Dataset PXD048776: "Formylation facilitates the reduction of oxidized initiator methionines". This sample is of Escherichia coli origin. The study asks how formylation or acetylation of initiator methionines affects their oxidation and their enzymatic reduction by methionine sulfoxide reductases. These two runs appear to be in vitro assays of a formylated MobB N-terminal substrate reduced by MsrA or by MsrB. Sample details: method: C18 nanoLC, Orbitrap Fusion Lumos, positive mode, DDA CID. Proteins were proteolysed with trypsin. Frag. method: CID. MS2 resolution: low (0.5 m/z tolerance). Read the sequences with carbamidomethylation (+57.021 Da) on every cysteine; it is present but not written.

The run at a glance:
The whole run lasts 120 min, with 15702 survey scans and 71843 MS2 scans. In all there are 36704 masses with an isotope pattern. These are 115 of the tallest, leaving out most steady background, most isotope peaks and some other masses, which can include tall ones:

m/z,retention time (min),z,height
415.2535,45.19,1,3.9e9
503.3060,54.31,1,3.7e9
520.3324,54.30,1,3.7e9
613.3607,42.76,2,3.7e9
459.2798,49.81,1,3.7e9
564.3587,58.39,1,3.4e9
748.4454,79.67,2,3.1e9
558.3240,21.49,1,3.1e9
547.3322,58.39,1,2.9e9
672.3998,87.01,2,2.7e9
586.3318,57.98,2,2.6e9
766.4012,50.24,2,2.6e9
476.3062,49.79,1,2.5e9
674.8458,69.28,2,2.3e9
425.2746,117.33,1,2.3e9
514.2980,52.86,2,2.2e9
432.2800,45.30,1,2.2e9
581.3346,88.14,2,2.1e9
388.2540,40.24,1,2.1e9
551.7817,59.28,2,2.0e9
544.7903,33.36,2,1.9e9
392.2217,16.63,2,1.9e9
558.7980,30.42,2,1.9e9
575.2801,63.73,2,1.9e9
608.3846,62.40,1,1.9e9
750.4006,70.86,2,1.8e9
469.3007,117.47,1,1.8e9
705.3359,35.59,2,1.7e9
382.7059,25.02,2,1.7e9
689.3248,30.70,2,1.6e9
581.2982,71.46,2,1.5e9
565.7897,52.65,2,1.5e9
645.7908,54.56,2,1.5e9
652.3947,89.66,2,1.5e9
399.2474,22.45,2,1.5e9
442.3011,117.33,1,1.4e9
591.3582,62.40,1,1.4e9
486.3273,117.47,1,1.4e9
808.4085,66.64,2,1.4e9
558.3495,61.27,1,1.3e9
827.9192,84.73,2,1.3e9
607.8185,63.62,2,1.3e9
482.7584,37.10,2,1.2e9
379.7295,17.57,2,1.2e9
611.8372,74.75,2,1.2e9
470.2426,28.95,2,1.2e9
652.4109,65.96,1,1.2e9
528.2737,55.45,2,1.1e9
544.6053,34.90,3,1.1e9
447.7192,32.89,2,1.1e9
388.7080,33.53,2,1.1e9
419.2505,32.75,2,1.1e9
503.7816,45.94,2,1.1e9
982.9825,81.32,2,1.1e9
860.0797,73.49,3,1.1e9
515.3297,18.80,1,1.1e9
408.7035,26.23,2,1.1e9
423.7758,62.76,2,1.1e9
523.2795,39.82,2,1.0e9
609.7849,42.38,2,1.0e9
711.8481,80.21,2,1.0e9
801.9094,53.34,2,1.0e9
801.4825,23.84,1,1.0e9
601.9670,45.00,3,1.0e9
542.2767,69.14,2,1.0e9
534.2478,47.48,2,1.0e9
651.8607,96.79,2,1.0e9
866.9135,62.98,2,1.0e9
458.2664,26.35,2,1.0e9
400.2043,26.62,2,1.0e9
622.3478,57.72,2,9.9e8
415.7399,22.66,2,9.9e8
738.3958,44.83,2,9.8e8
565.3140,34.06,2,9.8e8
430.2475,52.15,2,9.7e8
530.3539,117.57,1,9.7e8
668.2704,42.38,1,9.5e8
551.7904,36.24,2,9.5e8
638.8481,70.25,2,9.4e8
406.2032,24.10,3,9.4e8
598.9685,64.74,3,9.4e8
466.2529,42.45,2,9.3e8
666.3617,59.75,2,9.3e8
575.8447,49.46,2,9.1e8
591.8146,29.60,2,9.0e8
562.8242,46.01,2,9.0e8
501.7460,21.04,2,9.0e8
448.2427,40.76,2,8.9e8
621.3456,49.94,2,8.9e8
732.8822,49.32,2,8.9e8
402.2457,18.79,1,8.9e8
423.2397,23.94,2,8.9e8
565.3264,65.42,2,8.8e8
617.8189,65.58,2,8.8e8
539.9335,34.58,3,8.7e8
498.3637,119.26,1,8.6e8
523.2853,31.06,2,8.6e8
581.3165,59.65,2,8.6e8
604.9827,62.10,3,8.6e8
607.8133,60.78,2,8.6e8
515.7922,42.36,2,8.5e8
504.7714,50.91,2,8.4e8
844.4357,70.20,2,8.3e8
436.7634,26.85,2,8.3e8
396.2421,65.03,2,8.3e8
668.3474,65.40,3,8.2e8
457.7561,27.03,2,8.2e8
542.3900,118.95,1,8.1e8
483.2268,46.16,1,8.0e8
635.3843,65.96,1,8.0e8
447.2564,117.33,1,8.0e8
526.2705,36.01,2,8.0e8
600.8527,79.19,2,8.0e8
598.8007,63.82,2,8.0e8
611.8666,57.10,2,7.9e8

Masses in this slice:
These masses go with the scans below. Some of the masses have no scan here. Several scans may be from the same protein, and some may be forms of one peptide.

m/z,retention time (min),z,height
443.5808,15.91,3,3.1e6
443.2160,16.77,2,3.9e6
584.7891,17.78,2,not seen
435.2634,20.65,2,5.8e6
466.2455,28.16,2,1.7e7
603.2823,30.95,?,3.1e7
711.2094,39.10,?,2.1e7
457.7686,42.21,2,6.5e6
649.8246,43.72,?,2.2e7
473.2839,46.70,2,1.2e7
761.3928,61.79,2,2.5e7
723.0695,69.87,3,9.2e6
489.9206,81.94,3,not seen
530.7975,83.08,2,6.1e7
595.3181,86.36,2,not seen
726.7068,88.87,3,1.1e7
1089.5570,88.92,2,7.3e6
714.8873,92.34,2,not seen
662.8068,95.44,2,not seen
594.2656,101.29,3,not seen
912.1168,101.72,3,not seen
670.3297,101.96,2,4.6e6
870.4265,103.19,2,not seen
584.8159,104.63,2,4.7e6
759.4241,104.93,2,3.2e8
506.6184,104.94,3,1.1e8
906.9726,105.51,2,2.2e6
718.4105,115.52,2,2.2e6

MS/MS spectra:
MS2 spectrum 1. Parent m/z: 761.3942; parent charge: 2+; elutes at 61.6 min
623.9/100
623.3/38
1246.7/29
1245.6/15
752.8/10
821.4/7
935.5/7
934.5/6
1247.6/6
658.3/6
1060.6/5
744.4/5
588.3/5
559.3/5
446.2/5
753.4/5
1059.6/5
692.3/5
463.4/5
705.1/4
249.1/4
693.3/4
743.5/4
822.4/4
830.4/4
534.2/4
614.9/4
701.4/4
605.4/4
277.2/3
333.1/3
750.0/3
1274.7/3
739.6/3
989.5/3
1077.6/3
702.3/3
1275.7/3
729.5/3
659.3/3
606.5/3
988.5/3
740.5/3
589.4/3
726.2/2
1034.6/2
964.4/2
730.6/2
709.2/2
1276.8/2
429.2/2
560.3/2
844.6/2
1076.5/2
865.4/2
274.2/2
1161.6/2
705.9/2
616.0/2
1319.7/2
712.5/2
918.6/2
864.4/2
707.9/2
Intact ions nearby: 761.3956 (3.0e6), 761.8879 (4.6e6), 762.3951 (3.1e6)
Rank 1: IYPDVIESAASATGK
Certainty: 0.99
Also possible: none
Peak annotations:
623.9/100 none
623.3/38 y13++
1246.7/29 none
1245.6/15 y13
752.8/10 none
821.4/7 y9
935.5/7 none
934.5/6 y10
1247.6/6 none
658.3/6 none
1060.6/5 none
744.4/5 none
588.3/5 none
559.3/5 none
446.2/5 y5-NH3
753.4/5 none
1059.6/5 b10
692.3/5 y8
463.4/5 y5
705.1/4 none
249.1/4 a2
693.3/4 none
743.5/4 none
822.4/4 y9 isotope
830.4/4 b7
534.2/4 y6
614.9/4 none
701.4/4 b6
605.4/4 y7
277.2/3 b2
333.1/3 none
750.0/3 none
1274.7/3 none
739.6/3 none
989.5/3 none
1077.6/3 none
702.3/3 none
1275.7/3 none
729.5/3 none
659.3/3 none
606.5/3 none
988.5/3 b9
740.5/3 none
589.4/3 none
726.2/2 none
1034.6/2 none
964.4/2 none
730.6/2 none
709.2/2 none
1276.8/2 none
429.2/2 none
560.3/2 none
844.6/2 none
1076.5/2 none
865.4/2 none
274.2/2 none
1161.6/2 none
705.9/2 none
616.0/2 none
1319.7/2 none
712.5/2 none
918.6/2 none
864.4/2 none
707.9/2 none

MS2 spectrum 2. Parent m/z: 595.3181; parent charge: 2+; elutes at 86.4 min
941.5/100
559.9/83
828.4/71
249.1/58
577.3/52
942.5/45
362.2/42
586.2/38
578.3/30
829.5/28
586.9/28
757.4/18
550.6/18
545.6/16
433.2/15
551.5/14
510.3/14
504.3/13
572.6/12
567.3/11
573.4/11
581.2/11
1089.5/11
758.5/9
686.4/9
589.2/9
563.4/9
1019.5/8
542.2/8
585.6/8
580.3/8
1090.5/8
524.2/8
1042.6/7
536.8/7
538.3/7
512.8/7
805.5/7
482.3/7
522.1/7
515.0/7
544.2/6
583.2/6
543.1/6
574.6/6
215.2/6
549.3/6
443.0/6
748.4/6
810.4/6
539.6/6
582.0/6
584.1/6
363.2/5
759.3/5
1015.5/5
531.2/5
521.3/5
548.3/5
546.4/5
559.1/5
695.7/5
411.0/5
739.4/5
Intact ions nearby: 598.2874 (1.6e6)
Rank 1: AALESTLAAITE
Certainty: 0.99
Also possible: none
Peak annotations:
941.5/100 b10
559.9/83 none
828.4/71 b9
249.1/58 y2
577.3/52 none
942.5/45 b10 isotope
362.2/42 y3
586.2/38 prec-H2O++
578.3/30 none
829.5/28 b9 isotope
586.9/28 none
757.4/18 b8
550.6/18 none
545.6/16 none
433.2/15 y4
551.5/14 none
510.3/14 none
504.3/13 y5
572.6/12 none
567.3/11 none
573.4/11 none
581.2/11 none
1089.5/11 none
758.5/9 b8 isotope
686.4/9 b7
589.2/9 none
563.4/9 none
1019.5/8 none
542.2/8 none
585.6/8 none
580.3/8 none
1090.5/8 none
524.2/8 none
1042.6/7 b11
536.8/7 none
538.3/7 none
512.8/7 none
805.5/7 y8
482.3/7 none
522.1/7 none
515.0/7 none
544.2/6 none
583.2/6 none
543.1/6 none
574.6/6 none
215.2/6 none
549.3/6 none
443.0/6 none
748.4/6 none
810.4/6 b9-H2O
539.6/6 none
582.0/6 none
584.1/6 none
363.2/5 y3 isotope
759.3/5 none
1015.5/5 none
531.2/5 none
521.3/5 none
548.3/5 none
546.4/5 none
559.1/5 none
695.7/5 none
411.0/5 none
739.4/5 b8-H2O

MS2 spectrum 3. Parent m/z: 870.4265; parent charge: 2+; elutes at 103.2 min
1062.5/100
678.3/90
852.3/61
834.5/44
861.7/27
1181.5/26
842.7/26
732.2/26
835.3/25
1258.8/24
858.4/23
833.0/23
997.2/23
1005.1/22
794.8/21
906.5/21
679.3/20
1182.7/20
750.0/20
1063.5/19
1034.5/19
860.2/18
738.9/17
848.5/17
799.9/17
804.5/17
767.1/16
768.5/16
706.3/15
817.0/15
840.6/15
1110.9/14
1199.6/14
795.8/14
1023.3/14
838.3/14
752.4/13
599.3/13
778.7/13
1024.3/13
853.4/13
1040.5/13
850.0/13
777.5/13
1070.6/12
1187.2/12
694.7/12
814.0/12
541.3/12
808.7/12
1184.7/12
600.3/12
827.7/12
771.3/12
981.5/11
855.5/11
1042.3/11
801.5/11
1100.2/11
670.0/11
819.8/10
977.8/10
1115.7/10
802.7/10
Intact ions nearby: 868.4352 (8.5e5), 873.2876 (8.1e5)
Rank 1: APQYVFEAGVPVFGVC
Certainty: 0.90
Also possible: none
Peak annotations:
1062.5/100 b10
678.3/90 y6
852.3/61 none
834.5/44 y8
861.7/27 none
1181.5/26 y11
842.7/26 none
732.2/26 none
835.3/25 b7
1258.8/24 none
858.4/23 none
833.0/23 none
997.2/23 none
1005.1/22 none
794.8/21 none
906.5/21 b8
679.3/20 y6 isotope
1182.7/20 y11 isotope
750.0/20 none
1063.5/19 b10 isotope
1034.5/19 y10
860.2/18 none
738.9/17 none
848.5/17 none
799.9/17 none
804.5/17 none
767.1/16 none
768.5/16 none
706.3/15 b6
817.0/15 none
840.6/15 none
1110.9/14 none
1199.6/14 none
795.8/14 none
1023.3/14 none
838.3/14 none
752.4/13 none
599.3/13 none
778.7/13 none
1024.3/13 none
853.4/13 none
1040.5/13 none
850.0/13 none
777.5/13 y7
1070.6/12 none
1187.2/12 none
694.7/12 none
814.0/12 none
541.3/12 b5-H2O
808.7/12 none
1184.7/12 none
600.3/12 none
827.7/12 none
771.3/12 none
981.5/11 none
855.5/11 none
1042.3/11 none
801.5/11 none
1100.2/11 none
670.0/11 none
819.8/10 none
977.8/10 none
1115.7/10 none
802.7/10 none

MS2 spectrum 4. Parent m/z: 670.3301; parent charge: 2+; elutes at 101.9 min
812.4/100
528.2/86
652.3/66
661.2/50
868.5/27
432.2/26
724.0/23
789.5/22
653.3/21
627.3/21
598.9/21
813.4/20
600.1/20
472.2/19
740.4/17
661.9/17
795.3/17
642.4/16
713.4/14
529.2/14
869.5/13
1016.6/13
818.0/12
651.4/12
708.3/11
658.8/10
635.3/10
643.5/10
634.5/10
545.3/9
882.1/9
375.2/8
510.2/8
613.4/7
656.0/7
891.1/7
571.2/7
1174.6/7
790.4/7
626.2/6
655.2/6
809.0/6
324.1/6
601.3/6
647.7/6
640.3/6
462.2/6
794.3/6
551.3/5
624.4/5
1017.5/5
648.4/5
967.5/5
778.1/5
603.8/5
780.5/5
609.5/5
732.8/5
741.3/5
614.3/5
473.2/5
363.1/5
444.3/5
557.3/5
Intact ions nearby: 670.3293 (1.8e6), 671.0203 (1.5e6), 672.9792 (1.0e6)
Rank 1: EGDAVQLVGFGTF
Certainty: 0.99
Also possible: none
Peak annotations:
812.4/100 b8
528.2/86 y5
652.3/66 none
661.2/50 prec-H2O++
868.5/27 y8
432.2/26 none
724.0/23 none
789.5/22 none
653.3/21 none
627.3/21 y6
598.9/21 none
813.4/20 b8 isotope
600.1/20 b6
472.2/19 b5
740.4/17 y7
661.9/17 none
795.3/17 b8-NH3
642.4/16 none
713.4/14 b7
529.2/14 y5 isotope
869.5/13 b9
1016.6/13 b10
818.0/12 none
651.4/12 none
708.3/11 none
658.8/10 none
635.3/10 none
643.5/10 none
634.5/10 none
545.3/9 none
882.1/9 none
375.2/8 none
510.2/8 y5-H2O
613.4/7 none
656.0/7 none
891.1/7 none
571.2/7 none
1174.6/7 b12
790.4/7 none
626.2/6 none
655.2/6 none
809.0/6 none
324.1/6 y3
601.3/6 none
647.7/6 none
640.3/6 none
462.2/6 none
794.3/6 b8-H2O
551.3/5 none
624.4/5 none
1017.5/5 b10 isotope
648.4/5 none
967.5/5 y9
778.1/5 none
603.8/5 none
780.5/5 none
609.5/5 none
732.8/5 none
741.3/5 y7 isotope
614.3/5 none
473.2/5 b5 isotope
363.1/5 none
444.3/5 a5
557.3/5 none

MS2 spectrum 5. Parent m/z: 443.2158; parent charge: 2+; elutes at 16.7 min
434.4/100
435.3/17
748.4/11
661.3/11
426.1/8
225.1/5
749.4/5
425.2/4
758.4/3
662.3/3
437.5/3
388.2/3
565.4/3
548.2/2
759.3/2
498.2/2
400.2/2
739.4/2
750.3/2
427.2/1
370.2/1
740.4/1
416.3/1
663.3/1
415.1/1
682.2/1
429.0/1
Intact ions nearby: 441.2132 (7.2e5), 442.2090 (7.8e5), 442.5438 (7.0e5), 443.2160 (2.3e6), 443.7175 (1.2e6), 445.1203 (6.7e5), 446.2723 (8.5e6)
Rank 1: HSICPSGK
Certainty: 0.99
Also possible: none
Peak annotations:
434.4/100 prec-H2O++
435.3/17 none
748.4/11 y7
661.3/11 y6
426.1/8 none
225.1/5 b2
749.4/5 y7 isotope
425.2/4 none
758.4/3 none
662.3/3 y6 isotope
437.5/3 none
388.2/3 y4
565.4/3 none
548.2/2 y5
759.3/2 none
498.2/2 b4
400.2/2 none
739.4/2 b7
750.3/2 none
427.2/1 none
370.2/1 none
740.4/1 none
416.3/1 none
663.3/1 none
415.1/1 none
682.2/1 b6
429.0/1 none

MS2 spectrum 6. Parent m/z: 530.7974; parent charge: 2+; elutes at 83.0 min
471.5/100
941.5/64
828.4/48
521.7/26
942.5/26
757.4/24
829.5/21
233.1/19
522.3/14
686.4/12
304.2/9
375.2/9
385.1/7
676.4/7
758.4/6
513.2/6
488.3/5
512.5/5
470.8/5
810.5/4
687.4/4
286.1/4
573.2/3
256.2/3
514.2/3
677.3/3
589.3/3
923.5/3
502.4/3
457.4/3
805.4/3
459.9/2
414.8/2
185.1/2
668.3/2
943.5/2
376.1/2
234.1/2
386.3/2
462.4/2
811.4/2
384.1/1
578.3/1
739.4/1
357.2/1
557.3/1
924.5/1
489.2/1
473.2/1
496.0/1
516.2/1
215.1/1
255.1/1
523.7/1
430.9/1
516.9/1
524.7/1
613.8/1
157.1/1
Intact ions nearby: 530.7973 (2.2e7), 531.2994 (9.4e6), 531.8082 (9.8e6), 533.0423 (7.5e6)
Compared with scan 2, the neutral mass is about 129.04 Da lighter. Recurring here: that scan's b7, b8, b9 and b10. Shifted by that mass: scan 2's y3 to 233.1 (y2 here), y4 to 304.2 (y3 here), y5 to 375.2 (y4 here), y8 to 676.4 (y7 here).
Rank 1: AALESTLAAIT
Certainty: 0.99
Also possible: none
Peak annotations:
471.5/100 none
941.5/64 b10
828.4/48 b9
521.7/26 prec-H2O++
942.5/26 b10 isotope
757.4/24 b8
829.5/21 b9 isotope
233.1/19 y2
522.3/14 none
686.4/12 b7
304.2/9 y3
375.2/9 y4
385.1/7 b4
676.4/7 y7
758.4/6 b8 isotope
513.2/6 none
488.3/5 y5
512.5/5 none
470.8/5 none
810.5/4 b9-H2O
687.4/4 b7 isotope
286.1/4 y3-H2O
573.2/3 b6
256.2/3 b3
514.2/3 none
677.3/3 y7 isotope
589.3/3 y6
923.5/3 b10-H2O
502.4/3 none
457.4/3 none
805.4/3 y8
459.9/2 none
414.8/2 none
185.1/2 none
668.3/2 b7-H2O
943.5/2 none
376.1/2 y4 isotope
234.1/2 none
386.3/2 b4 isotope
462.4/2 none
811.4/2 b9-H2O isotope
384.1/1 none
578.3/1 none
739.4/1 none
357.2/1 none
557.3/1 none
924.5/1 b10-H2O isotope
489.2/1 y5 isotope
473.2/1 none
496.0/1 none
516.2/1 none
215.1/1 none
255.1/1 none
523.7/1 none
430.9/1 none
516.9/1 none
524.7/1 none
613.8/1 none
157.1/1 none

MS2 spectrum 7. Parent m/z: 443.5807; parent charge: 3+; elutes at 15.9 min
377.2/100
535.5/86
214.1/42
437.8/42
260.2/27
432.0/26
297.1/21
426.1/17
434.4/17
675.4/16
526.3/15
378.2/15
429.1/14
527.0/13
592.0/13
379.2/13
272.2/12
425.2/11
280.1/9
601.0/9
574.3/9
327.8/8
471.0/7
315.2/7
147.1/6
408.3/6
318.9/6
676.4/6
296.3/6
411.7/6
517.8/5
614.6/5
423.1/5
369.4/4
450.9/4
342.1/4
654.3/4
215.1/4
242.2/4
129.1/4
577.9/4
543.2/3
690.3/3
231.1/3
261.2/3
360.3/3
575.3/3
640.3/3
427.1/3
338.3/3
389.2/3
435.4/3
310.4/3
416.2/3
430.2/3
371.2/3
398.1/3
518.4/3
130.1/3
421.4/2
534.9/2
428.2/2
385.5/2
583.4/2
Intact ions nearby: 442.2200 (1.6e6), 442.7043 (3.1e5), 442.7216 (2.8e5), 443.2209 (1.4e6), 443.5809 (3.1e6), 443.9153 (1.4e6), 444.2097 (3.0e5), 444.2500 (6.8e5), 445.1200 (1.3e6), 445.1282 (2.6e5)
Rank 1: TGRNPQTGKEIK
Certainty: 0.99
Also possible: none
Peak annotations:
377.2/100 none
535.5/86 b10++
214.1/42 none
437.8/42 prec-H2O+++
260.2/27 y2
432.0/26 none
297.1/21 b3-H2O
426.1/17 none
434.4/17 none
675.4/16 y6
526.3/15 b5 or b10-H2O++
378.2/15 none
429.1/14 b4
527.0/13 none
592.0/13 b11++
379.2/13 none
272.2/12 none
425.2/11 none
280.1/9 none
601.0/9 none
574.3/9 y5
327.8/8 none
471.0/7 none
315.2/7 b3
147.1/6 y1
408.3/6 none
318.9/6 none
676.4/6 y6 isotope
296.3/6 none
411.7/6 none
517.8/5 none
614.6/5 none
423.1/5 none
369.4/4 none
450.9/4 y8++
342.1/4 none
654.3/4 b6
215.1/4 none
242.2/4 y2-H2O
129.1/4 none
577.9/4 none
543.2/3 none
690.3/3 none
231.1/3 none
261.2/3 none
360.3/3 none
575.3/3 y5 isotope
640.3/3 none
427.1/3 none
338.3/3 none
389.2/3 y3
435.4/3 none
310.4/3 none
416.2/3 none
430.2/3 b4 isotope
371.2/3 y3-H2O
398.1/3 none
518.4/3 none
130.1/3 none
421.4/2 none
534.9/2 none
428.2/2 none
385.5/2 none
583.4/2 none

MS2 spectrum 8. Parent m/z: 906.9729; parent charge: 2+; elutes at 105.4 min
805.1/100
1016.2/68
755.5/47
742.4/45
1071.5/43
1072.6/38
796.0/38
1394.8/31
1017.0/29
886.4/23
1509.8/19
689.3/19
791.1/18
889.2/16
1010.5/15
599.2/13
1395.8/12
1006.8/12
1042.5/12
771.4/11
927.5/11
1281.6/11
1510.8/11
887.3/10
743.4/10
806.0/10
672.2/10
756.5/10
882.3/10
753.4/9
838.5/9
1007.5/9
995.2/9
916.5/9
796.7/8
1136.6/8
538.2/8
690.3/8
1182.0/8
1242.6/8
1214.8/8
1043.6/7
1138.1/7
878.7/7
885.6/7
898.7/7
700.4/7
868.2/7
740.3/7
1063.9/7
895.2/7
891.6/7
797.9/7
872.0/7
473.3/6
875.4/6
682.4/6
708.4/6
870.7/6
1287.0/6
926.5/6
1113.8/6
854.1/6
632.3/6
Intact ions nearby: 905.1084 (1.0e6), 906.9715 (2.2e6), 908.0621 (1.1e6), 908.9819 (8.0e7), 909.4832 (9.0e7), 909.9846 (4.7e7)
Rank 1: GIEDALTADGKPLLDVW
Certainty: 0.99
Also possible: none
Peak annotations:
805.1/100 b16++
1016.2/68 none
755.5/47 b15++
742.4/45 y6
1071.5/43 b11
1072.6/38 none
796.0/38 b16-H2O++
1394.8/31 b14
1017.0/29 none
886.4/23 b9
1509.8/19 b15
689.3/19 none
791.1/18 none
889.2/16 none
1010.5/15 none
599.2/13 b6
1395.8/12 b14 isotope
1006.8/12 none
1042.5/12 y9
771.4/11 b8
927.5/11 y8
1281.6/11 b13
1510.8/11 b15 isotope
887.3/10 b9 isotope
743.4/10 y6 isotope
806.0/10 none
672.2/10 none
756.5/10 none
882.3/10 none
753.4/9 b8-H2O
838.5/9 none
1007.5/9 none
995.2/9 none
916.5/9 none
796.7/8 none
1136.6/8 none
538.2/8 none
690.3/8 none
1182.0/8 none
1242.6/8 none
1214.8/8 y11
1043.6/7 none
1138.1/7 none
878.7/7 y16++
885.6/7 none
898.7/7 none
700.4/7 b7
868.2/7 b9-H2O
740.3/7 none
1063.9/7 none
895.2/7 none
891.6/7 none
797.9/7 none
872.0/7 none
473.3/6 none
875.4/6 none
682.4/6 b7-H2O
708.4/6 none
870.7/6 none
1287.0/6 none
926.5/6 none
1113.8/6 none
854.1/6 none
632.3/6 none

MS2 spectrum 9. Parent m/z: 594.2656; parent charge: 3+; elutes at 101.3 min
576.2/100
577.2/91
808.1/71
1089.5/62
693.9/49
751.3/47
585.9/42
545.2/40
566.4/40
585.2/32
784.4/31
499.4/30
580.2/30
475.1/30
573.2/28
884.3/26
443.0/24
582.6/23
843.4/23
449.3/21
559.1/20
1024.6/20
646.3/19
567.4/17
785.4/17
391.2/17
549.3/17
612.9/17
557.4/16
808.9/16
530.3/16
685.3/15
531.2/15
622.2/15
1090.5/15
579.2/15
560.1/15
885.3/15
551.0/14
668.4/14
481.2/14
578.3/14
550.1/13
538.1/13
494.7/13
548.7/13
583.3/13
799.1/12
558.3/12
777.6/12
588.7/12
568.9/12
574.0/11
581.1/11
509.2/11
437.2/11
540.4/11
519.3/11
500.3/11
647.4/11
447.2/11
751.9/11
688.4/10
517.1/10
Rank 1: LNEAEQVLDM(ox)FGDHF
Certainty: 0.99
Also possible: none
Peak annotations:
576.2/100 none
577.2/91 none
808.1/71 b14++
1089.5/62 none
693.9/49 none
751.3/47 none
585.9/42 none
545.2/40 none
566.4/40 none
585.2/32 none
784.4/31 b7
499.4/30 y8++
580.2/30 b10++
475.1/30 y4
573.2/28 none
884.3/26 y7
443.0/24 y7++
582.6/23 none
843.4/23 none
449.3/21 b8++
559.1/20 none
1024.6/20 none
646.3/19 none
567.4/17 none
785.4/17 b7 isotope
391.2/17 none
549.3/17 none
612.9/17 y10++
557.4/16 b5
808.9/16 none
530.3/16 none
685.3/15 b6
531.2/15 none
622.2/15 y5
1090.5/15 none
579.2/15 none
560.1/15 none
885.3/15 y7 isotope
551.0/14 none
668.4/14 none
481.2/14 none
578.3/14 none
550.1/13 none
538.1/13 none
494.7/13 none
548.7/13 y9++
583.3/13 none
799.1/12 none
558.3/12 none
777.6/12 y13++
588.7/12 none
568.9/12 none
574.0/11 none
581.1/11 none
509.2/11 none
437.2/11 none
540.4/11 none
519.3/11 none
500.3/11 none
647.4/11 none
447.2/11 none
751.9/11 none
688.4/10 none
517.1/10 none

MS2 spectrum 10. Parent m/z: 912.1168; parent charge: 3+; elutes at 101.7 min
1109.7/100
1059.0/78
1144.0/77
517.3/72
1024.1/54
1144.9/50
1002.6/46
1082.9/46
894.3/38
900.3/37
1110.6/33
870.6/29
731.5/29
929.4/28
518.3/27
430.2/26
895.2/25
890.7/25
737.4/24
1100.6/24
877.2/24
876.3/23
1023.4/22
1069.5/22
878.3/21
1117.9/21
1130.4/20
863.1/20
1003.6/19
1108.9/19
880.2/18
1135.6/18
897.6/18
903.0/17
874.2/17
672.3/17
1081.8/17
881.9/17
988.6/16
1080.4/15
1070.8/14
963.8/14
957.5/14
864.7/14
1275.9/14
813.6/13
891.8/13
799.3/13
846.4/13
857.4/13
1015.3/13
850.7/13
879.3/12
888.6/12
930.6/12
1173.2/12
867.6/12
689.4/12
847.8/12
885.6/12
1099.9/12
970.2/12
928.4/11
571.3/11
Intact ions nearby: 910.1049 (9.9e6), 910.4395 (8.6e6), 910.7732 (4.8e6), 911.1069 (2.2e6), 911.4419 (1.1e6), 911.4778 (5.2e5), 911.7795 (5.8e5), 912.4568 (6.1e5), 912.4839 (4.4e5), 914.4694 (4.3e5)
Rank 1: GEAELASTDPVTIEAEELFITSPEGK selected as M+1
Certainty: 0.90
Also possible: none
Peak annotations:
1109.7/100 none
1059.0/78 none
1144.0/77 none
517.3/72 y5
1024.1/54 none
1144.9/50 none
1002.6/46 none
1082.9/46 none
894.3/38 none
900.3/37 none
1110.6/33 none
870.6/29 none
731.5/29 y7
929.4/28 none
518.3/27 y5 isotope
430.2/26 y4
895.2/25 none
890.7/25 none
737.4/24 none
1100.6/24 none
877.2/24 none
876.3/23 none
1023.4/22 none
1069.5/22 none
878.3/21 none
1117.9/21 y21++
1130.4/20 none
863.1/20 none
1003.6/19 none
1108.9/19 none
880.2/18 none
1135.6/18 none
897.6/18 none
903.0/17 none
874.2/17 b9
672.3/17 none
1081.8/17 none
881.9/17 y16++
988.6/16 none
1080.4/15 none
1070.8/14 none
963.8/14 none
957.5/14 none
864.7/14 none
1275.9/14 none
813.6/13 none
891.8/13 none
799.3/13 none
846.4/13 none
857.4/13 none
1015.3/13 none
850.7/13 none
879.3/12 none
888.6/12 none
930.6/12 none
1173.2/12 none
867.6/12 none
689.4/12 none
847.8/12 none
885.6/12 none
1099.9/12 none
970.2/12 none
928.4/11 b18++
571.3/11 b6

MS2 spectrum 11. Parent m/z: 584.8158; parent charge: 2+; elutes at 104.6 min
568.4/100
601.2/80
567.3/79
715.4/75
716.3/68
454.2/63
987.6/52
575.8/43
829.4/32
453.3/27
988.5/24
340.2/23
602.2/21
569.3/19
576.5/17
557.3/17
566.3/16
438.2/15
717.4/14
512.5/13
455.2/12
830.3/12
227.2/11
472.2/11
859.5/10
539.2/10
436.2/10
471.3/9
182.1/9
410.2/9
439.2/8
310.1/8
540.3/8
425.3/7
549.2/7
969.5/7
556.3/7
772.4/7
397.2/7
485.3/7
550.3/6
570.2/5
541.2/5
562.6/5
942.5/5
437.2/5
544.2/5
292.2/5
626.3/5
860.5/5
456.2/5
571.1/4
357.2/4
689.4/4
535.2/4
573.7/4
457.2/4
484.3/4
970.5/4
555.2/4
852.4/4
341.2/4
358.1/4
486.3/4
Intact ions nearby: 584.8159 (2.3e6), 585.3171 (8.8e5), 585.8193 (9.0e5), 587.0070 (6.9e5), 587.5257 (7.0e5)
Rank 1: ILILDFGSQY
Certainty: 0.99
Also possible: none
Peak annotations:
568.4/100 b5
601.2/80 y5
567.3/79 none
715.4/75 b6
716.3/68 none
454.2/63 y4
987.6/52 b9
575.8/43 prec-H2O++
829.4/32 y7
453.3/27 b4
988.5/24 b9 isotope
340.2/23 b3
602.2/21 y5 isotope
569.3/19 b5 isotope
576.5/17 none
557.3/17 none
566.3/16 none
438.2/15 none
717.4/14 none
512.5/13 none
455.2/12 y4 isotope
830.3/12 y7 isotope
227.2/11 b2
472.2/11 none
859.5/10 b8
539.2/10 none
436.2/10 y4-H2O
471.3/9 none
182.1/9 y1
410.2/9 none
439.2/8 none
310.1/8 y2
540.3/8 none
425.3/7 a4
549.2/7 none
969.5/7 b9-H2O
556.3/7 none
772.4/7 b7
397.2/7 y3
485.3/7 none
550.3/6 none
570.2/5 none
541.2/5 none
562.6/5 none
942.5/5 y8
437.2/5 none
544.2/5 none
292.2/5 y2-H2O
626.3/5 none
860.5/5 b8 isotope
456.2/5 none
571.1/4 none
357.2/4 none
689.4/4 none
535.2/4 none
573.7/4 none
457.2/4 none
484.3/4 none
970.5/4 none
555.2/4 none
852.4/4 none
341.2/4 none
358.1/4 none
486.3/4 none

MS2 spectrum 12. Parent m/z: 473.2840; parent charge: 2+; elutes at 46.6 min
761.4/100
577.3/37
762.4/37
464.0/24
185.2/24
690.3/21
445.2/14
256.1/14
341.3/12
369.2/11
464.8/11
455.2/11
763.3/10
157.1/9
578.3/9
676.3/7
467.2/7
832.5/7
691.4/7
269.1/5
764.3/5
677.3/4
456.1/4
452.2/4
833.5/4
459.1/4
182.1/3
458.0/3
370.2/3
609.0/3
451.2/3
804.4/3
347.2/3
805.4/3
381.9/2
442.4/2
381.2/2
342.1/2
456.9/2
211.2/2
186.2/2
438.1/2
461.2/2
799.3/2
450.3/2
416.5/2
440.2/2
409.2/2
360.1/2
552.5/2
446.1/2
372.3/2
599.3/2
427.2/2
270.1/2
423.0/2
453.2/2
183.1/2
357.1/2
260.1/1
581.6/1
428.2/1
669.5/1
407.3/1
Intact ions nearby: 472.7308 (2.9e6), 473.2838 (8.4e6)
Rank 1: LAAITESLK
Certainty: 0.99
Also possible: none
Peak annotations:
761.4/100 y7
577.3/37 y5
762.4/37 y7 isotope
464.0/24 prec-H2O++
185.2/24 b2
690.3/21 y6
445.2/14 none
256.1/14 b3
341.3/12 a4
369.2/11 b4
464.8/11 none
455.2/11 none
763.3/10 none
157.1/9 a2
578.3/9 y5 isotope
676.3/7 none
467.2/7 none
832.5/7 y8
691.4/7 y6 isotope
269.1/5 none
764.3/5 none
677.3/4 none
456.1/4 none
452.2/4 b5-H2O
833.5/4 y8 isotope
459.1/4 none
182.1/3 none
458.0/3 none
370.2/3 b4 isotope
609.0/3 none
451.2/3 none
804.4/3 none
347.2/3 y3
805.4/3 none
381.9/2 none
442.4/2 a5
381.2/2 y7++
342.1/2 none
456.9/2 none
211.2/2 none
186.2/2 none
438.1/2 none
461.2/2 none
799.3/2 none
450.3/2 none
416.5/2 none
440.2/2 none
409.2/2 none
360.1/2 none
552.5/2 none
446.1/2 none
372.3/2 none
599.3/2 none
427.2/2 none
270.1/2 none
423.0/2 none
453.2/2 b5-H2O isotope
183.1/2 none
357.1/2 none
260.1/1 none
581.6/1 none
428.2/1 none
669.5/1 none
407.3/1 none

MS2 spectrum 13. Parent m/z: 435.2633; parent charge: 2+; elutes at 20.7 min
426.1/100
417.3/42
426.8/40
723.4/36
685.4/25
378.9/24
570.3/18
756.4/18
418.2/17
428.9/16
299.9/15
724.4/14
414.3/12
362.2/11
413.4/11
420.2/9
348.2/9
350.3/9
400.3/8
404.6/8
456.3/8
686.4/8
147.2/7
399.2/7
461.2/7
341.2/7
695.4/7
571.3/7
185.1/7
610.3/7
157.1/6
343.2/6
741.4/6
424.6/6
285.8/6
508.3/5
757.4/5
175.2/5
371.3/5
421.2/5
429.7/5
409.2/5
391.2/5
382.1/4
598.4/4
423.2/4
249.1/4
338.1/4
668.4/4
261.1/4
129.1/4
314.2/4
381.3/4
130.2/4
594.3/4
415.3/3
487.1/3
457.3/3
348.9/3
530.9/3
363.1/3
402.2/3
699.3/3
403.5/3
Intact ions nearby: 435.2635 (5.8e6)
Rank 1: LADRPGIK
Certainty: 0.99
Also possible: none
Peak annotations:
426.1/100 prec-H2O++
417.3/42 none
426.8/40 none
723.4/36 b7
685.4/25 y6
378.9/24 y7++
570.3/18 y5
756.4/18 y7
418.2/17 none
428.9/16 none
299.9/15 none
724.4/14 b7 isotope
414.3/12 y4
362.2/11 b7++
413.4/11 none
420.2/9 none
348.2/9 none
350.3/9 none
400.3/8 none
404.6/8 none
456.3/8 b4
686.4/8 y6 isotope
147.2/7 y1
399.2/7 none
461.2/7 none
341.2/7 none
695.4/7 a7
571.3/7 y5 isotope
185.1/7 b2
610.3/7 b6
157.1/6 a2
343.2/6 none
741.4/6 none
424.6/6 none
285.8/6 none
508.3/5 none
757.4/5 y7 isotope
175.2/5 none
371.3/5 none
421.2/5 none
429.7/5 none
409.2/5 none
391.2/5 none
382.1/4 none
598.4/4 none
423.2/4 none
249.1/4 none
338.1/4 none
668.4/4 y6-NH3
261.1/4 none
129.1/4 y1-H2O
314.2/4 none
381.3/4 none
130.2/4 none
594.3/4 none
415.3/3 y4 isotope
487.1/3 none
457.3/3 b4 isotope
348.9/3 none
530.9/3 none
363.1/3 none
402.2/3 none
699.3/3 none
403.5/3 none

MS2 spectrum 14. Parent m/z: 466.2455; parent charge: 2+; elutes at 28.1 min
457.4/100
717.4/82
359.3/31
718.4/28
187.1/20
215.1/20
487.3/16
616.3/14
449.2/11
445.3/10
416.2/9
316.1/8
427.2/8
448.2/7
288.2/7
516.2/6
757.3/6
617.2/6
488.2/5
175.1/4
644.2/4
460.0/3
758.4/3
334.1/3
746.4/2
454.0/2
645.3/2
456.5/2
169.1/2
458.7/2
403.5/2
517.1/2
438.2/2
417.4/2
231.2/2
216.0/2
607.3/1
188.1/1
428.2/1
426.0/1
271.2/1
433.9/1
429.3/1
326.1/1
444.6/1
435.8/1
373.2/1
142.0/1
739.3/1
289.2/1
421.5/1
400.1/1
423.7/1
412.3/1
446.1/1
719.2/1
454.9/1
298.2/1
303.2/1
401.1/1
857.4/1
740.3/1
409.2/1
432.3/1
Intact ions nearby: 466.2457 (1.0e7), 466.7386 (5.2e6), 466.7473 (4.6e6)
Rank 1: DVTEAQIR
Certainty: 0.99
Also possible: none
Peak annotations:
457.4/100 prec-H2O++
717.4/82 y6
359.3/31 y6++
718.4/28 y6 isotope
187.1/20 a2
215.1/20 b2
487.3/16 y4
616.3/14 y5
449.2/11 none
445.3/10 b4
416.2/9 y3
316.1/8 b3
427.2/8 b4-H2O
448.2/7 none
288.2/7 none
516.2/6 b5
757.3/6 b7
617.2/6 y5 isotope
488.2/5 none
175.1/4 y1
644.2/4 b6
460.0/3 none
758.4/3 b7 isotope
334.1/3 none
746.4/2 none
454.0/2 none
645.3/2 b6 isotope
456.5/2 none
169.1/2 none
458.7/2 none
403.5/2 none
517.1/2 b5 isotope
438.2/2 none
417.4/2 y3 isotope
231.2/2 none
216.0/2 none
607.3/1 none
188.1/1 none
428.2/1 b4-H2O isotope
426.0/1 none
271.2/1 none
433.9/1 none
429.3/1 none
326.1/1 none
444.6/1 none
435.8/1 none
373.2/1 none
142.0/1 none
739.3/1 none
289.2/1 none
421.5/1 none
400.1/1 none
423.7/1 none
412.3/1 none
446.1/1 b4 isotope
719.2/1 none
454.9/1 none
298.2/1 none
303.2/1 none
401.1/1 none
857.4/1 none
740.3/1 none
409.2/1 none
432.3/1 none

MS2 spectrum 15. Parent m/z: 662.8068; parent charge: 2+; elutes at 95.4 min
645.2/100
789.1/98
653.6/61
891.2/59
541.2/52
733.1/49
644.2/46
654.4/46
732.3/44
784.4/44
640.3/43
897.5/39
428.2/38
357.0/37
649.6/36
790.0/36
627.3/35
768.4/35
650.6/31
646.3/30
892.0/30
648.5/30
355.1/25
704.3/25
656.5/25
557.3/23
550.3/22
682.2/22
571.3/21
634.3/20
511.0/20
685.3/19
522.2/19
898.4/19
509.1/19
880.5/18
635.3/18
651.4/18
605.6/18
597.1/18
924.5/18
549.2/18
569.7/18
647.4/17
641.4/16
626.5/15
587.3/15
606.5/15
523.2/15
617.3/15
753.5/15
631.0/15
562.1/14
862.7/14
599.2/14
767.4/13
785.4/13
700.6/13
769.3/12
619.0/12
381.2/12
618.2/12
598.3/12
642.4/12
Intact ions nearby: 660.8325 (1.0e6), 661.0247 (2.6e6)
Compared with scan 9, the neutral mass is about 456.18 Da lighter. The peaks in common include scan 9's b5, b6 and b7.
Rank 1: LNEAEQVLDM(ox)F
Certainty: 0.99
Also possible: none
Peak annotations:
645.2/100 none
789.1/98 none
653.6/61 prec-H2O++
891.2/59 none
541.2/52 y4
733.1/49 none
644.2/46 none
654.4/46 none
732.3/44 none
784.4/44 b7
640.3/43 y5
897.5/39 y7 or b8
428.2/38 y3 or b4
357.0/37 none
649.6/36 none
790.0/36 none
627.3/35 none
768.4/35 y6
650.6/31 none
646.3/30 none
892.0/30 none
648.5/30 none
355.1/25 none
704.3/25 none
656.5/25 none
557.3/23 b5
550.3/22 none
682.2/22 none
571.3/21 none
634.3/20 none
511.0/20 none
685.3/19 b6
522.2/19 none
898.4/19 none
509.1/19 none
880.5/18 none
635.3/18 none
651.4/18 none
605.6/18 none
597.1/18 none
924.5/18 none
549.2/18 none
569.7/18 none
647.4/17 none
641.4/16 y5 isotope
626.5/15 none
587.3/15 none
606.5/15 none
523.2/15 none
617.3/15 none
753.5/15 none
631.0/15 none
562.1/14 none
862.7/14 none
599.2/14 none
767.4/13 b7-NH3
785.4/13 b7 isotope
700.6/13 none
769.3/12 y6 isotope
619.0/12 none
381.2/12 none
618.2/12 none
598.3/12 none
642.4/12 none

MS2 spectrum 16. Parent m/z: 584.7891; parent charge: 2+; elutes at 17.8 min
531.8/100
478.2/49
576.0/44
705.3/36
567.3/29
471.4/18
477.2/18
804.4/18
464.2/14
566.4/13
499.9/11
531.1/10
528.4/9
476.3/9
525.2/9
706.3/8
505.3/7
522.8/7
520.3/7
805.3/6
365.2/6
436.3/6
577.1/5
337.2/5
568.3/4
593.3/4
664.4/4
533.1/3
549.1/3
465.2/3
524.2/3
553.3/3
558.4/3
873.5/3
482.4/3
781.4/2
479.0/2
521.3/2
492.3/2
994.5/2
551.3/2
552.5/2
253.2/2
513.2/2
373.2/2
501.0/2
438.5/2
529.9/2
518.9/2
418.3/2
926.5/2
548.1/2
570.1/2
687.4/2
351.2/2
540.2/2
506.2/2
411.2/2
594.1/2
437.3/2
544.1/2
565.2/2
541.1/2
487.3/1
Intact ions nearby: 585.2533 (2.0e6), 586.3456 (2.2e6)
Rank 1: LGGHVEASNER
Certainty: 0.99
Also possible: none
Peak annotations:
531.8/100 none
478.2/49 none
576.0/44 prec-H2O++
705.3/36 y6
567.3/29 none
471.4/18 y8++
477.2/18 none
804.4/18 y7
464.2/14 b5
566.4/13 none
499.9/11 y9++
531.1/10 none
528.4/9 y10++
476.3/9 none
525.2/9 none
706.3/8 y6 isotope
505.3/7 y4
522.8/7 none
520.3/7 none
805.3/6 y7 isotope
365.2/6 b4
436.3/6 a5
577.1/5 none
337.2/5 a4
568.3/4 none
593.3/4 b6
664.4/4 b7
533.1/3 none
549.1/3 none
465.2/3 b5 isotope
524.2/3 none
553.3/3 none
558.4/3 y5-H2O
873.5/3 none
482.4/3 none
781.4/2 none
479.0/2 none
521.3/2 none
492.3/2 none
994.5/2 b10
551.3/2 none
552.5/2 none
253.2/2 none
513.2/2 none
373.2/2 none
501.0/2 none
438.5/2 none
529.9/2 none
518.9/2 none
418.3/2 none
926.5/2 none
548.1/2 none
570.1/2 none
687.4/2 none
351.2/2 none
540.2/2 none
506.2/2 y4 isotope
411.2/2 none
594.1/2 b6 isotope
437.3/2 none
544.1/2 none
565.2/2 none
541.1/2 none
487.3/1 none

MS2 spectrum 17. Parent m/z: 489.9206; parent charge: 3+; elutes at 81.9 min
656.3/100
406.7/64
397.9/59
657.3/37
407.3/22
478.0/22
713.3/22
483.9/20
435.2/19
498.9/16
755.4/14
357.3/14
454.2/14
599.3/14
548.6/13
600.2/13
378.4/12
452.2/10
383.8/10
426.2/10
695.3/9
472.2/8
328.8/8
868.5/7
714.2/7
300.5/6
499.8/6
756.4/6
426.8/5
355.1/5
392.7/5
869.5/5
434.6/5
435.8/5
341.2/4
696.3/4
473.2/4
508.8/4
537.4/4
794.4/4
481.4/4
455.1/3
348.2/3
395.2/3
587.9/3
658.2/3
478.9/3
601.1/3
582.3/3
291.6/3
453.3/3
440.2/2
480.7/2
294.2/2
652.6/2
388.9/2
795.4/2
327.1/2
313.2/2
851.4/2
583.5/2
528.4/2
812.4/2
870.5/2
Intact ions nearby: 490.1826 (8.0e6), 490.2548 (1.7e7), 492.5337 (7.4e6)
Compared with scan 4, the neutral mass is about 128.09 Da heavier. The peaks in common include scan 4's b5, b7 and b8. Moved by the same mass: scan 4's y3 to 452.2 (y4 here), y5 to 656.3 (y6 here), y6 to 755.4 (y7 here), y7 to 868.5 (y8 here).
Rank 1: EGDAVQLVGFGTFK
Certainty: 0.99
Also possible: none
Peak annotations:
656.3/100 y6
406.7/64 b8++
397.9/59 b8-H2O++
657.3/37 y6 isotope
407.3/22 none
478.0/22 none
713.3/22 b7
483.9/20 prec-H2O+++
435.2/19 none
498.9/16 y9++
755.4/14 y7
357.3/14 b7++
454.2/14 b5-H2O
599.3/14 y5
548.6/13 y10++
600.2/13 none
378.4/12 y7++
452.2/10 y4
383.8/10 none
426.2/10 none
695.3/9 b7-H2O
472.2/8 b5
328.8/8 y6++
868.5/7 y8
714.2/7 b7 isotope
300.5/6 none
499.8/6 none
756.4/6 y7 isotope
426.8/5 none
355.1/5 b4-H2O
392.7/5 none
869.5/5 none
434.6/5 none
435.8/5 none
341.2/4 none
696.3/4 none
473.2/4 none
508.8/4 b10++
537.4/4 none
794.4/4 b8-H2O
481.4/4 none
455.1/3 b5-H2O isotope
348.2/3 none
395.2/3 y3
587.9/3 none
658.2/3 none
478.9/3 none
601.1/3 none
582.3/3 none
291.6/3 none
453.3/3 y4 isotope
440.2/2 none
480.7/2 none
294.2/2 y2
652.6/2 none
388.9/2 none
795.4/2 none
327.1/2 none
313.2/2 none
851.4/2 none
583.5/2 none
528.4/2 none
812.4/2 b8
870.5/2 none

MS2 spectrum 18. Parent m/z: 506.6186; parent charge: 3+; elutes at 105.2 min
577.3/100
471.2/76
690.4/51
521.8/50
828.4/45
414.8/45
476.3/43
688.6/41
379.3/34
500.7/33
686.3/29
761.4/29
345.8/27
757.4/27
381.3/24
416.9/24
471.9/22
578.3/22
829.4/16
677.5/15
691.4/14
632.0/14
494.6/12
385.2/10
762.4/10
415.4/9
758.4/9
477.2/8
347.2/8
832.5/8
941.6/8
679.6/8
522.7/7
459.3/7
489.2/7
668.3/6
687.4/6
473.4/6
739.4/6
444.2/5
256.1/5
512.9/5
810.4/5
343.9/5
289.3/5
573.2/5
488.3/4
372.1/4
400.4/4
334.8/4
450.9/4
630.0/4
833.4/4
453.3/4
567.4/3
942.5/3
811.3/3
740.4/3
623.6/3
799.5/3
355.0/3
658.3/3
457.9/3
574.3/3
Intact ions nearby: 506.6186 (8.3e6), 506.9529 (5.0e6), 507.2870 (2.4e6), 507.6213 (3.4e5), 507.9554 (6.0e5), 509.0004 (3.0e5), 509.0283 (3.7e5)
Relative to scan 2, this peptide measures about 328.21 Da heavier. Recurring here: scan 2's b8, b9 and b10. Shifted by that mass: scan 2's y2 to 577.3 (y5 here), y3 to 690.4 (y6 here), y4 to 761.4 (y7 here), y5 to 832.5 (y8 here).
Rank 1: AALESTLAAITESLK
Certainty: 0.99
Also possible: none
Peak annotations:
577.3/100 y5
471.2/76 b10++
690.4/51 y6
521.8/50 b11++
828.4/45 b9
414.8/45 b9++
476.3/43 y4
688.6/41 y13++
379.3/34 b8++
500.7/33 prec-H2O+++
686.3/29 b7 or b14++
761.4/29 y7
345.8/27 y6++
757.4/27 b8
381.3/24 y7++
416.9/24 y8++
471.9/22 none
578.3/22 y5 isotope
829.4/16 b9 isotope
677.5/15 b14-H2O++
691.4/14 y6 isotope
632.0/14 y12++
494.6/12 none
385.2/10 b4
762.4/10 y7 isotope
415.4/9 none
758.4/9 b8 isotope
477.2/8 y4 isotope
347.2/8 y3
832.5/8 y8
941.6/8 b10
679.6/8 none
522.7/7 none
459.3/7 none
489.2/7 none
668.3/6 b7-H2O
687.4/6 none
473.4/6 y9++
739.4/6 b8-H2O
444.2/5 a5
256.1/5 b3
512.9/5 none
810.4/5 b9-H2O
343.9/5 none
289.3/5 none
573.2/5 b6
488.3/4 none
372.1/4 none
400.4/4 none
334.8/4 none
450.9/4 none
630.0/4 b13++
833.4/4 y8 isotope
453.3/4 none
567.4/3 y11++
942.5/3 b10 isotope
811.3/3 b9-H2O isotope
740.4/3 b8-H2O isotope
623.6/3 none
799.5/3 none
355.0/3 none
658.3/3 none
457.9/3 none
574.3/3 none

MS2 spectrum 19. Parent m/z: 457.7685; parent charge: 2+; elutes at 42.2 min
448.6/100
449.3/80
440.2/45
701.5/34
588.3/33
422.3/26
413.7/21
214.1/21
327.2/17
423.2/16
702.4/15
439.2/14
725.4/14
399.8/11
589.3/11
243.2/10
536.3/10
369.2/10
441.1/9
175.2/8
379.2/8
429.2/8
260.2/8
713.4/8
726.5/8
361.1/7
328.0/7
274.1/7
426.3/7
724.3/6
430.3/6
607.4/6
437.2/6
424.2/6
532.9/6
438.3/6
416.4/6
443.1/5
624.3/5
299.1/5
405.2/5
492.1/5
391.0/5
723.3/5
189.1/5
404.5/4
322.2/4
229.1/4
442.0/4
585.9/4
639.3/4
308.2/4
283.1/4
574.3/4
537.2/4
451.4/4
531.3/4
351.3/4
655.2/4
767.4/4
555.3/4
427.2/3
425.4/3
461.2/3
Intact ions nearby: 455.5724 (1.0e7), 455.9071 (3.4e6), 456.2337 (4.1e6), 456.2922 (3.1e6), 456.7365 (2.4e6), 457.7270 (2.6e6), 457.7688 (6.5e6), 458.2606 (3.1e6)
Rank 1: VNIGAAELK
Certainty: 0.90
Also possible: none
Peak annotations:
448.6/100 prec-H2O++
449.3/80 none
440.2/45 none
701.5/34 y7
588.3/33 y6
422.3/26 none
413.7/21 none
214.1/21 b2
327.2/17 b3
423.2/16 none
702.4/15 y7 isotope
439.2/14 none
725.4/14 none
399.8/11 none
589.3/11 y6 isotope
243.2/10 y2-NH3
536.3/10 none
369.2/10 none
441.1/9 none
175.2/8 none
379.2/8 none
429.2/8 none
260.2/8 y2
713.4/8 none
726.5/8 none
361.1/7 none
328.0/7 none
274.1/7 none
426.3/7 none
724.3/6 none
430.3/6 none
607.4/6 none
437.2/6 b5-H2O
424.2/6 none
532.9/6 none
438.3/6 none
416.4/6 none
443.1/5 none
624.3/5 none
299.1/5 none
405.2/5 none
492.1/5 none
391.0/5 none
723.3/5 none
189.1/5 none
404.5/4 none
322.2/4 none
229.1/4 none
442.0/4 none
585.9/4 none
639.3/4 none
308.2/4 none
283.1/4 none
574.3/4 none
537.2/4 none
451.4/4 none
531.3/4 y5
351.3/4 none
655.2/4 none
767.4/4 none
555.3/4 none
427.2/3 none
425.4/3 none
461.2/3 none

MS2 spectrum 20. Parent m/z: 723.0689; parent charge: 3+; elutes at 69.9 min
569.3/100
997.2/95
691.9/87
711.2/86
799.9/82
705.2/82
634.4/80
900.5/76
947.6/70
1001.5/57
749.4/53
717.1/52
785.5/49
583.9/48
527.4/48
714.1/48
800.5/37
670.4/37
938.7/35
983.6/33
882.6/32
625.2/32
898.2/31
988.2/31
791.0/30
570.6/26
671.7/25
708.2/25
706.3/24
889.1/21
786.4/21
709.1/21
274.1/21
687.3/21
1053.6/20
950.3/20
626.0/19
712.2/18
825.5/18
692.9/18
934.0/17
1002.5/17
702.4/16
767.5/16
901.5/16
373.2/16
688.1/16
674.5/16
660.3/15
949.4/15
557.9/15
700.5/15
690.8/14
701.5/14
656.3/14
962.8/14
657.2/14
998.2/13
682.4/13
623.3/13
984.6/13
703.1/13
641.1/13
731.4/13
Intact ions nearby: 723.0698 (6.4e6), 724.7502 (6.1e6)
Rank 1: LGQKPTTVIDLTDDTPVVVR
Certainty: 0.99
Also possible: none
Peak annotations:
569.3/100 y5
997.2/95 b19++
691.9/87 b13++
711.2/86 none
799.9/82 b15++
705.2/82 none
634.4/80 b12++
900.5/76 y8
947.6/70 b18++
1001.5/57 y9
749.4/53 b14++
717.1/52 prec-H2O+++
785.5/49 y7
583.9/48 b11++
527.4/48 b10++
714.1/48 none
800.5/37 none
670.4/37 y6
938.7/35 b9 or b18-H2O++
983.6/33 none
882.6/32 none
625.2/32 none
898.2/31 b17++
988.2/31 none
791.0/30 none
570.6/26 none
671.7/25 y12++
708.2/25 none
706.3/24 none
889.1/21 b17-H2O++
786.4/21 y7 isotope
709.1/21 none
274.1/21 y2
687.3/21 none
1053.6/20 b10
950.3/20 none
626.0/19 none
712.2/18 none
825.5/18 b8
692.9/18 none
934.0/17 none
1002.5/17 y9 isotope
702.4/16 none
767.5/16 none
901.5/16 y8 isotope
373.2/16 y3
688.1/16 none
674.5/16 none
660.3/15 none
949.4/15 none
557.9/15 y10++
700.5/15 none
690.8/14 none
701.5/14 none
656.3/14 none
962.8/14 none
657.2/14 none
998.2/13 none
682.4/13 none
623.3/13 none
984.6/13 none
703.1/13 none
641.1/13 none
731.4/13 none

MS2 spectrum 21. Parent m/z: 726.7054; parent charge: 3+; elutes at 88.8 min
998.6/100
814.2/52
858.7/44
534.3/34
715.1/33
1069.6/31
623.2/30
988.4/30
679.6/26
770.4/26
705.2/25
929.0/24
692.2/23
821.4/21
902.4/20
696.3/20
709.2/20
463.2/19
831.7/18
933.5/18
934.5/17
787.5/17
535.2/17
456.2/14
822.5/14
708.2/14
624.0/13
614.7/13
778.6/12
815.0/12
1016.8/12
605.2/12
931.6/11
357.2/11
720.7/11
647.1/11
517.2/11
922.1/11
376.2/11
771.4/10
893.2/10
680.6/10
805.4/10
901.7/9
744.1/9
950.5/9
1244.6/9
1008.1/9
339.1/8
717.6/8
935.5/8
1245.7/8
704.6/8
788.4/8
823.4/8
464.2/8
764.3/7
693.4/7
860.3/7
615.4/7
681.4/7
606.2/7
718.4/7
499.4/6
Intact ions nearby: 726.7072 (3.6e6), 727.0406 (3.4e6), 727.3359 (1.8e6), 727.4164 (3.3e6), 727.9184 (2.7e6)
Compared with scan 1, the neutral mass is about 656.32 Da heavier. Shared peaks include scan 1's y5, y6, y7, y8 and y9. Shifted by that mass: scan 1's b2 to 933.5 (b8 here).
Rank 1: WLAQGTIYPDVIESAASATGK
Certainty: 0.99
Also possible: none
Peak annotations:
998.6/100 none
814.2/52 b15-H2O++
858.7/44 b16++
534.3/34 y6
715.1/33 none
1069.6/31 none
623.2/30 y13++ or b11++
988.4/30 none
679.6/26 b12++
770.4/26 b7
705.2/25 none
929.0/24 none
692.2/23 y8
821.4/21 y9
902.4/20 none
696.3/20 none
709.2/20 none
463.2/19 y5
831.7/18 none
933.5/18 b8
934.5/17 none
787.5/17 b14++
535.2/17 none
456.2/14 none
822.5/14 y9 isotope
708.2/14 none
624.0/13 none
614.7/13 none
778.6/12 b14-H2O++
815.0/12 none
1016.8/12 b20++
605.2/12 y7
931.6/11 none
357.2/11 none
720.7/11 prec-H2O+++
647.1/11 none
517.2/11 y11++ or y6-NH3
922.1/11 none
376.2/11 y4
771.4/10 b7 isotope
893.2/10 none
680.6/10 none
805.4/10 none
901.7/9 none
744.1/9 b13++
950.5/9 none
1244.6/9 b11
1008.1/9 none
339.1/8 none
717.6/8 none
935.5/8 none
1245.7/8 none
704.6/8 none
788.4/8 none
823.4/8 none
464.2/8 y5 isotope
764.3/7 none
693.4/7 y8 isotope
860.3/7 none
615.4/7 none
681.4/7 none
606.2/7 none
718.4/7 none
499.4/6 b4

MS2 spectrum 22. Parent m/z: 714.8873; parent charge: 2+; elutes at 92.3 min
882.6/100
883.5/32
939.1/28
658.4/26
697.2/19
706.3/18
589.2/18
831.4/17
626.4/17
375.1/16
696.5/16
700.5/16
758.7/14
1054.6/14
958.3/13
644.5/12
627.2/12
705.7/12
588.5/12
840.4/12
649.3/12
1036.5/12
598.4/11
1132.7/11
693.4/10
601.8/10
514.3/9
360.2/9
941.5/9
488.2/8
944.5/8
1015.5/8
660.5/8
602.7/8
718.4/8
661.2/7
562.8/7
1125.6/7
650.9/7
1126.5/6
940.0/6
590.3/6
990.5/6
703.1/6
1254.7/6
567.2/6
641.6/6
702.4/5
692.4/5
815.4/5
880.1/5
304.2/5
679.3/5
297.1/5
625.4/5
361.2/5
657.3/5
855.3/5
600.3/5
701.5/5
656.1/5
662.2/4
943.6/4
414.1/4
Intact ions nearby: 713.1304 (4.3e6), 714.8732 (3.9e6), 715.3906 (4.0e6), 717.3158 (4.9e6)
Rank 1: GAVGEALLETLAER
Certainty: 0.99
Also possible: none
Peak annotations:
882.6/100 none
883.5/32 none
939.1/28 none
658.4/26 none
697.2/19 none
706.3/18 none
589.2/18 y5
831.4/17 y7
626.4/17 none
375.1/16 y3
696.5/16 none
700.5/16 none
758.7/14 none
1054.6/14 b11
958.3/13 none
644.5/12 none
627.2/12 none
705.7/12 prec-H2O++
588.5/12 none
840.4/12 b9
649.3/12 none
1036.5/12 b11-H2O
598.4/11 b7
1132.7/11 none
693.4/10 b8-H2O
601.8/10 y11++
514.3/9 none
360.2/9 none
941.5/9 b10
488.2/8 y4
944.5/8 y8
1015.5/8 y9
660.5/8 none
602.7/8 none
718.4/8 y6
661.2/7 none
562.8/7 none
1125.6/7 b12
650.9/7 y12++
1126.5/6 none
940.0/6 none
590.3/6 y5 isotope
990.5/6 none
703.1/6 none
1254.7/6 b13
567.2/6 none
641.6/6 none
702.4/5 none
692.4/5 none
815.4/5 none
880.1/5 none
304.2/5 y2
679.3/5 none
297.1/5 none
625.4/5 none
361.2/5 none
657.3/5 none
855.3/5 none
600.3/5 none
701.5/5 none
656.1/5 none
662.2/4 none
943.6/4 none
414.1/4 b5

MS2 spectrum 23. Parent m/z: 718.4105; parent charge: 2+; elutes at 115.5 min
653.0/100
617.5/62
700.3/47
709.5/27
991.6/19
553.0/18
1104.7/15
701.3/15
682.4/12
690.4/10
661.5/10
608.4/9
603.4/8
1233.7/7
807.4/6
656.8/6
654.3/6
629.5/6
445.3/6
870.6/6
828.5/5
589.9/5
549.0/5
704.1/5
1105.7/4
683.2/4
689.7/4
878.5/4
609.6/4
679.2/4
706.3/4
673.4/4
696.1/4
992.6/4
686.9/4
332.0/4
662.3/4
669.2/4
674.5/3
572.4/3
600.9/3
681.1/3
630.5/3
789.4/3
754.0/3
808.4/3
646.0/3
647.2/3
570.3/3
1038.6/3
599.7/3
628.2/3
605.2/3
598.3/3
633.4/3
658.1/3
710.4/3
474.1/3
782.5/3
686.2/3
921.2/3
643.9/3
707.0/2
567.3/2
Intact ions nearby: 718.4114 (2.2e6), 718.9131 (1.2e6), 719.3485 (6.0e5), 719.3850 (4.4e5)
Rank 1: VPSNPIAQALLEAL
Certainty: 0.99
Also possible: none
Peak annotations:
653.0/100 none
617.5/62 none
700.3/47 none
709.5/27 prec-H2O++
991.6/19 b10
553.0/18 none
1104.7/15 b11
701.3/15 none
682.4/12 none
690.4/10 none
661.5/10 b7-H2O
608.4/9 b6
603.4/8 none
1233.7/7 b12
807.4/6 b8
656.8/6 none
654.3/6 none
629.5/6 y6
445.3/6 y4
870.6/6 none
828.5/5 y8
589.9/5 none
549.0/5 none
704.1/5 none
1105.7/4 b11 isotope
683.2/4 none
689.7/4 none
878.5/4 b9
609.6/4 b6 isotope
679.2/4 none
706.3/4 none
673.4/4 none
696.1/4 none
992.6/4 b10 isotope
686.9/4 none
332.0/4 none
662.3/4 b7-H2O isotope
669.2/4 none
674.5/3 none
572.4/3 none
600.9/3 none
681.1/3 none
630.5/3 none
789.4/3 b8-H2O
754.0/3 none
808.4/3 b8 isotope
646.0/3 none
647.2/3 none
570.3/3 none
1038.6/3 y10
599.7/3 none
628.2/3 none
605.2/3 none
598.3/3 none
633.4/3 none
658.1/3 none
710.4/3 none
474.1/3 none
782.5/3 none
686.2/3 none
921.2/3 none
643.9/3 none
707.0/2 none
567.3/2 none

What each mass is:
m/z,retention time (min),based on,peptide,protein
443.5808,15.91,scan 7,TGRNPQTGKEIK,hupA
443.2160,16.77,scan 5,HSICPSGK,ppiC
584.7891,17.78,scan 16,LGGHVEASNER,guaA
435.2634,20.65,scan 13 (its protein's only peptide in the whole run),LADRPGIK,aaaT (rests on one peptide)
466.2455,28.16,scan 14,DVTEAQIR,guaA
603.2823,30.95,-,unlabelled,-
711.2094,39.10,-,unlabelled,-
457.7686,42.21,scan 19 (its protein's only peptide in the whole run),VNIGAAELK,uraA (rests on one peptide)
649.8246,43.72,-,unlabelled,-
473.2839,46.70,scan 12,LAAITESLK,hupA
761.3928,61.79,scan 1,IYPDVIESAASATGK,guaA
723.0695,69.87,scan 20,LGQKPTTVIDLTDDTPVVVR,yciO
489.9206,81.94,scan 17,EGDAVQLVGFGTFK,hupA
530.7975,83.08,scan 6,AALESTLAAIT,hupA
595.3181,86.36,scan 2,AALESTLAAITE,hupA
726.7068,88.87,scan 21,WLAQGTIYPDVIESAASATGK,guaA
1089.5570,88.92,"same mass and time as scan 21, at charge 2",WLAQGTIYPDVIESAASATGK,guaA
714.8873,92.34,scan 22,GAVGEALLETLAER,usg
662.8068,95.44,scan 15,LNEAEQVLDM(ox)F,guaA
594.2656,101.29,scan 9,LNEAEQVLDM(ox)FGDHF,guaA
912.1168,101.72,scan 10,GEAELASTDPVTIEAEELFITSPEGK selected as M+1,cydD
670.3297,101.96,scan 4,EGDAVQLVGFGTF,hupA
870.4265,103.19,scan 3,APQYVFEAGVPVFGVC,guaA
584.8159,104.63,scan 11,ILILDFGSQY,guaA
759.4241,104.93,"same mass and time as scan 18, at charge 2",AALESTLAAITESLK,hupA
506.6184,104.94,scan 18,AALESTLAAITESLK,hupA
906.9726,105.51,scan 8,GIEDALTADGKPLLDVW,guaA
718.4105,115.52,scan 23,VPSNPIAQALLEAL,yciO

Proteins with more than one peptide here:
- Scans 1, 3, 8, 9, 11, 14, 15, 16 and 21: 9 peptides of GMP synthase [glutamine-hydrolyzing] (guaA, P64295). These scans cover residues 10-19, 40-47, 71-86, 96-106, 124-140, 267-281 and 331-351 of its 525 residues.
- Scans 2, 4, 6, 7, 12, 17 and 18: 7 peptides of DNA-binding protein HU-alpha (hupA, P0ACF2). These scans cover residues 23-51 and 59-70 of its 90 residues.
- Scans 20 and 23: 2 peptides of Uncharacterized protein YciO (yciO, P0AFR4). These scans cover residues 123-136 and 177-196 of its 206 residues.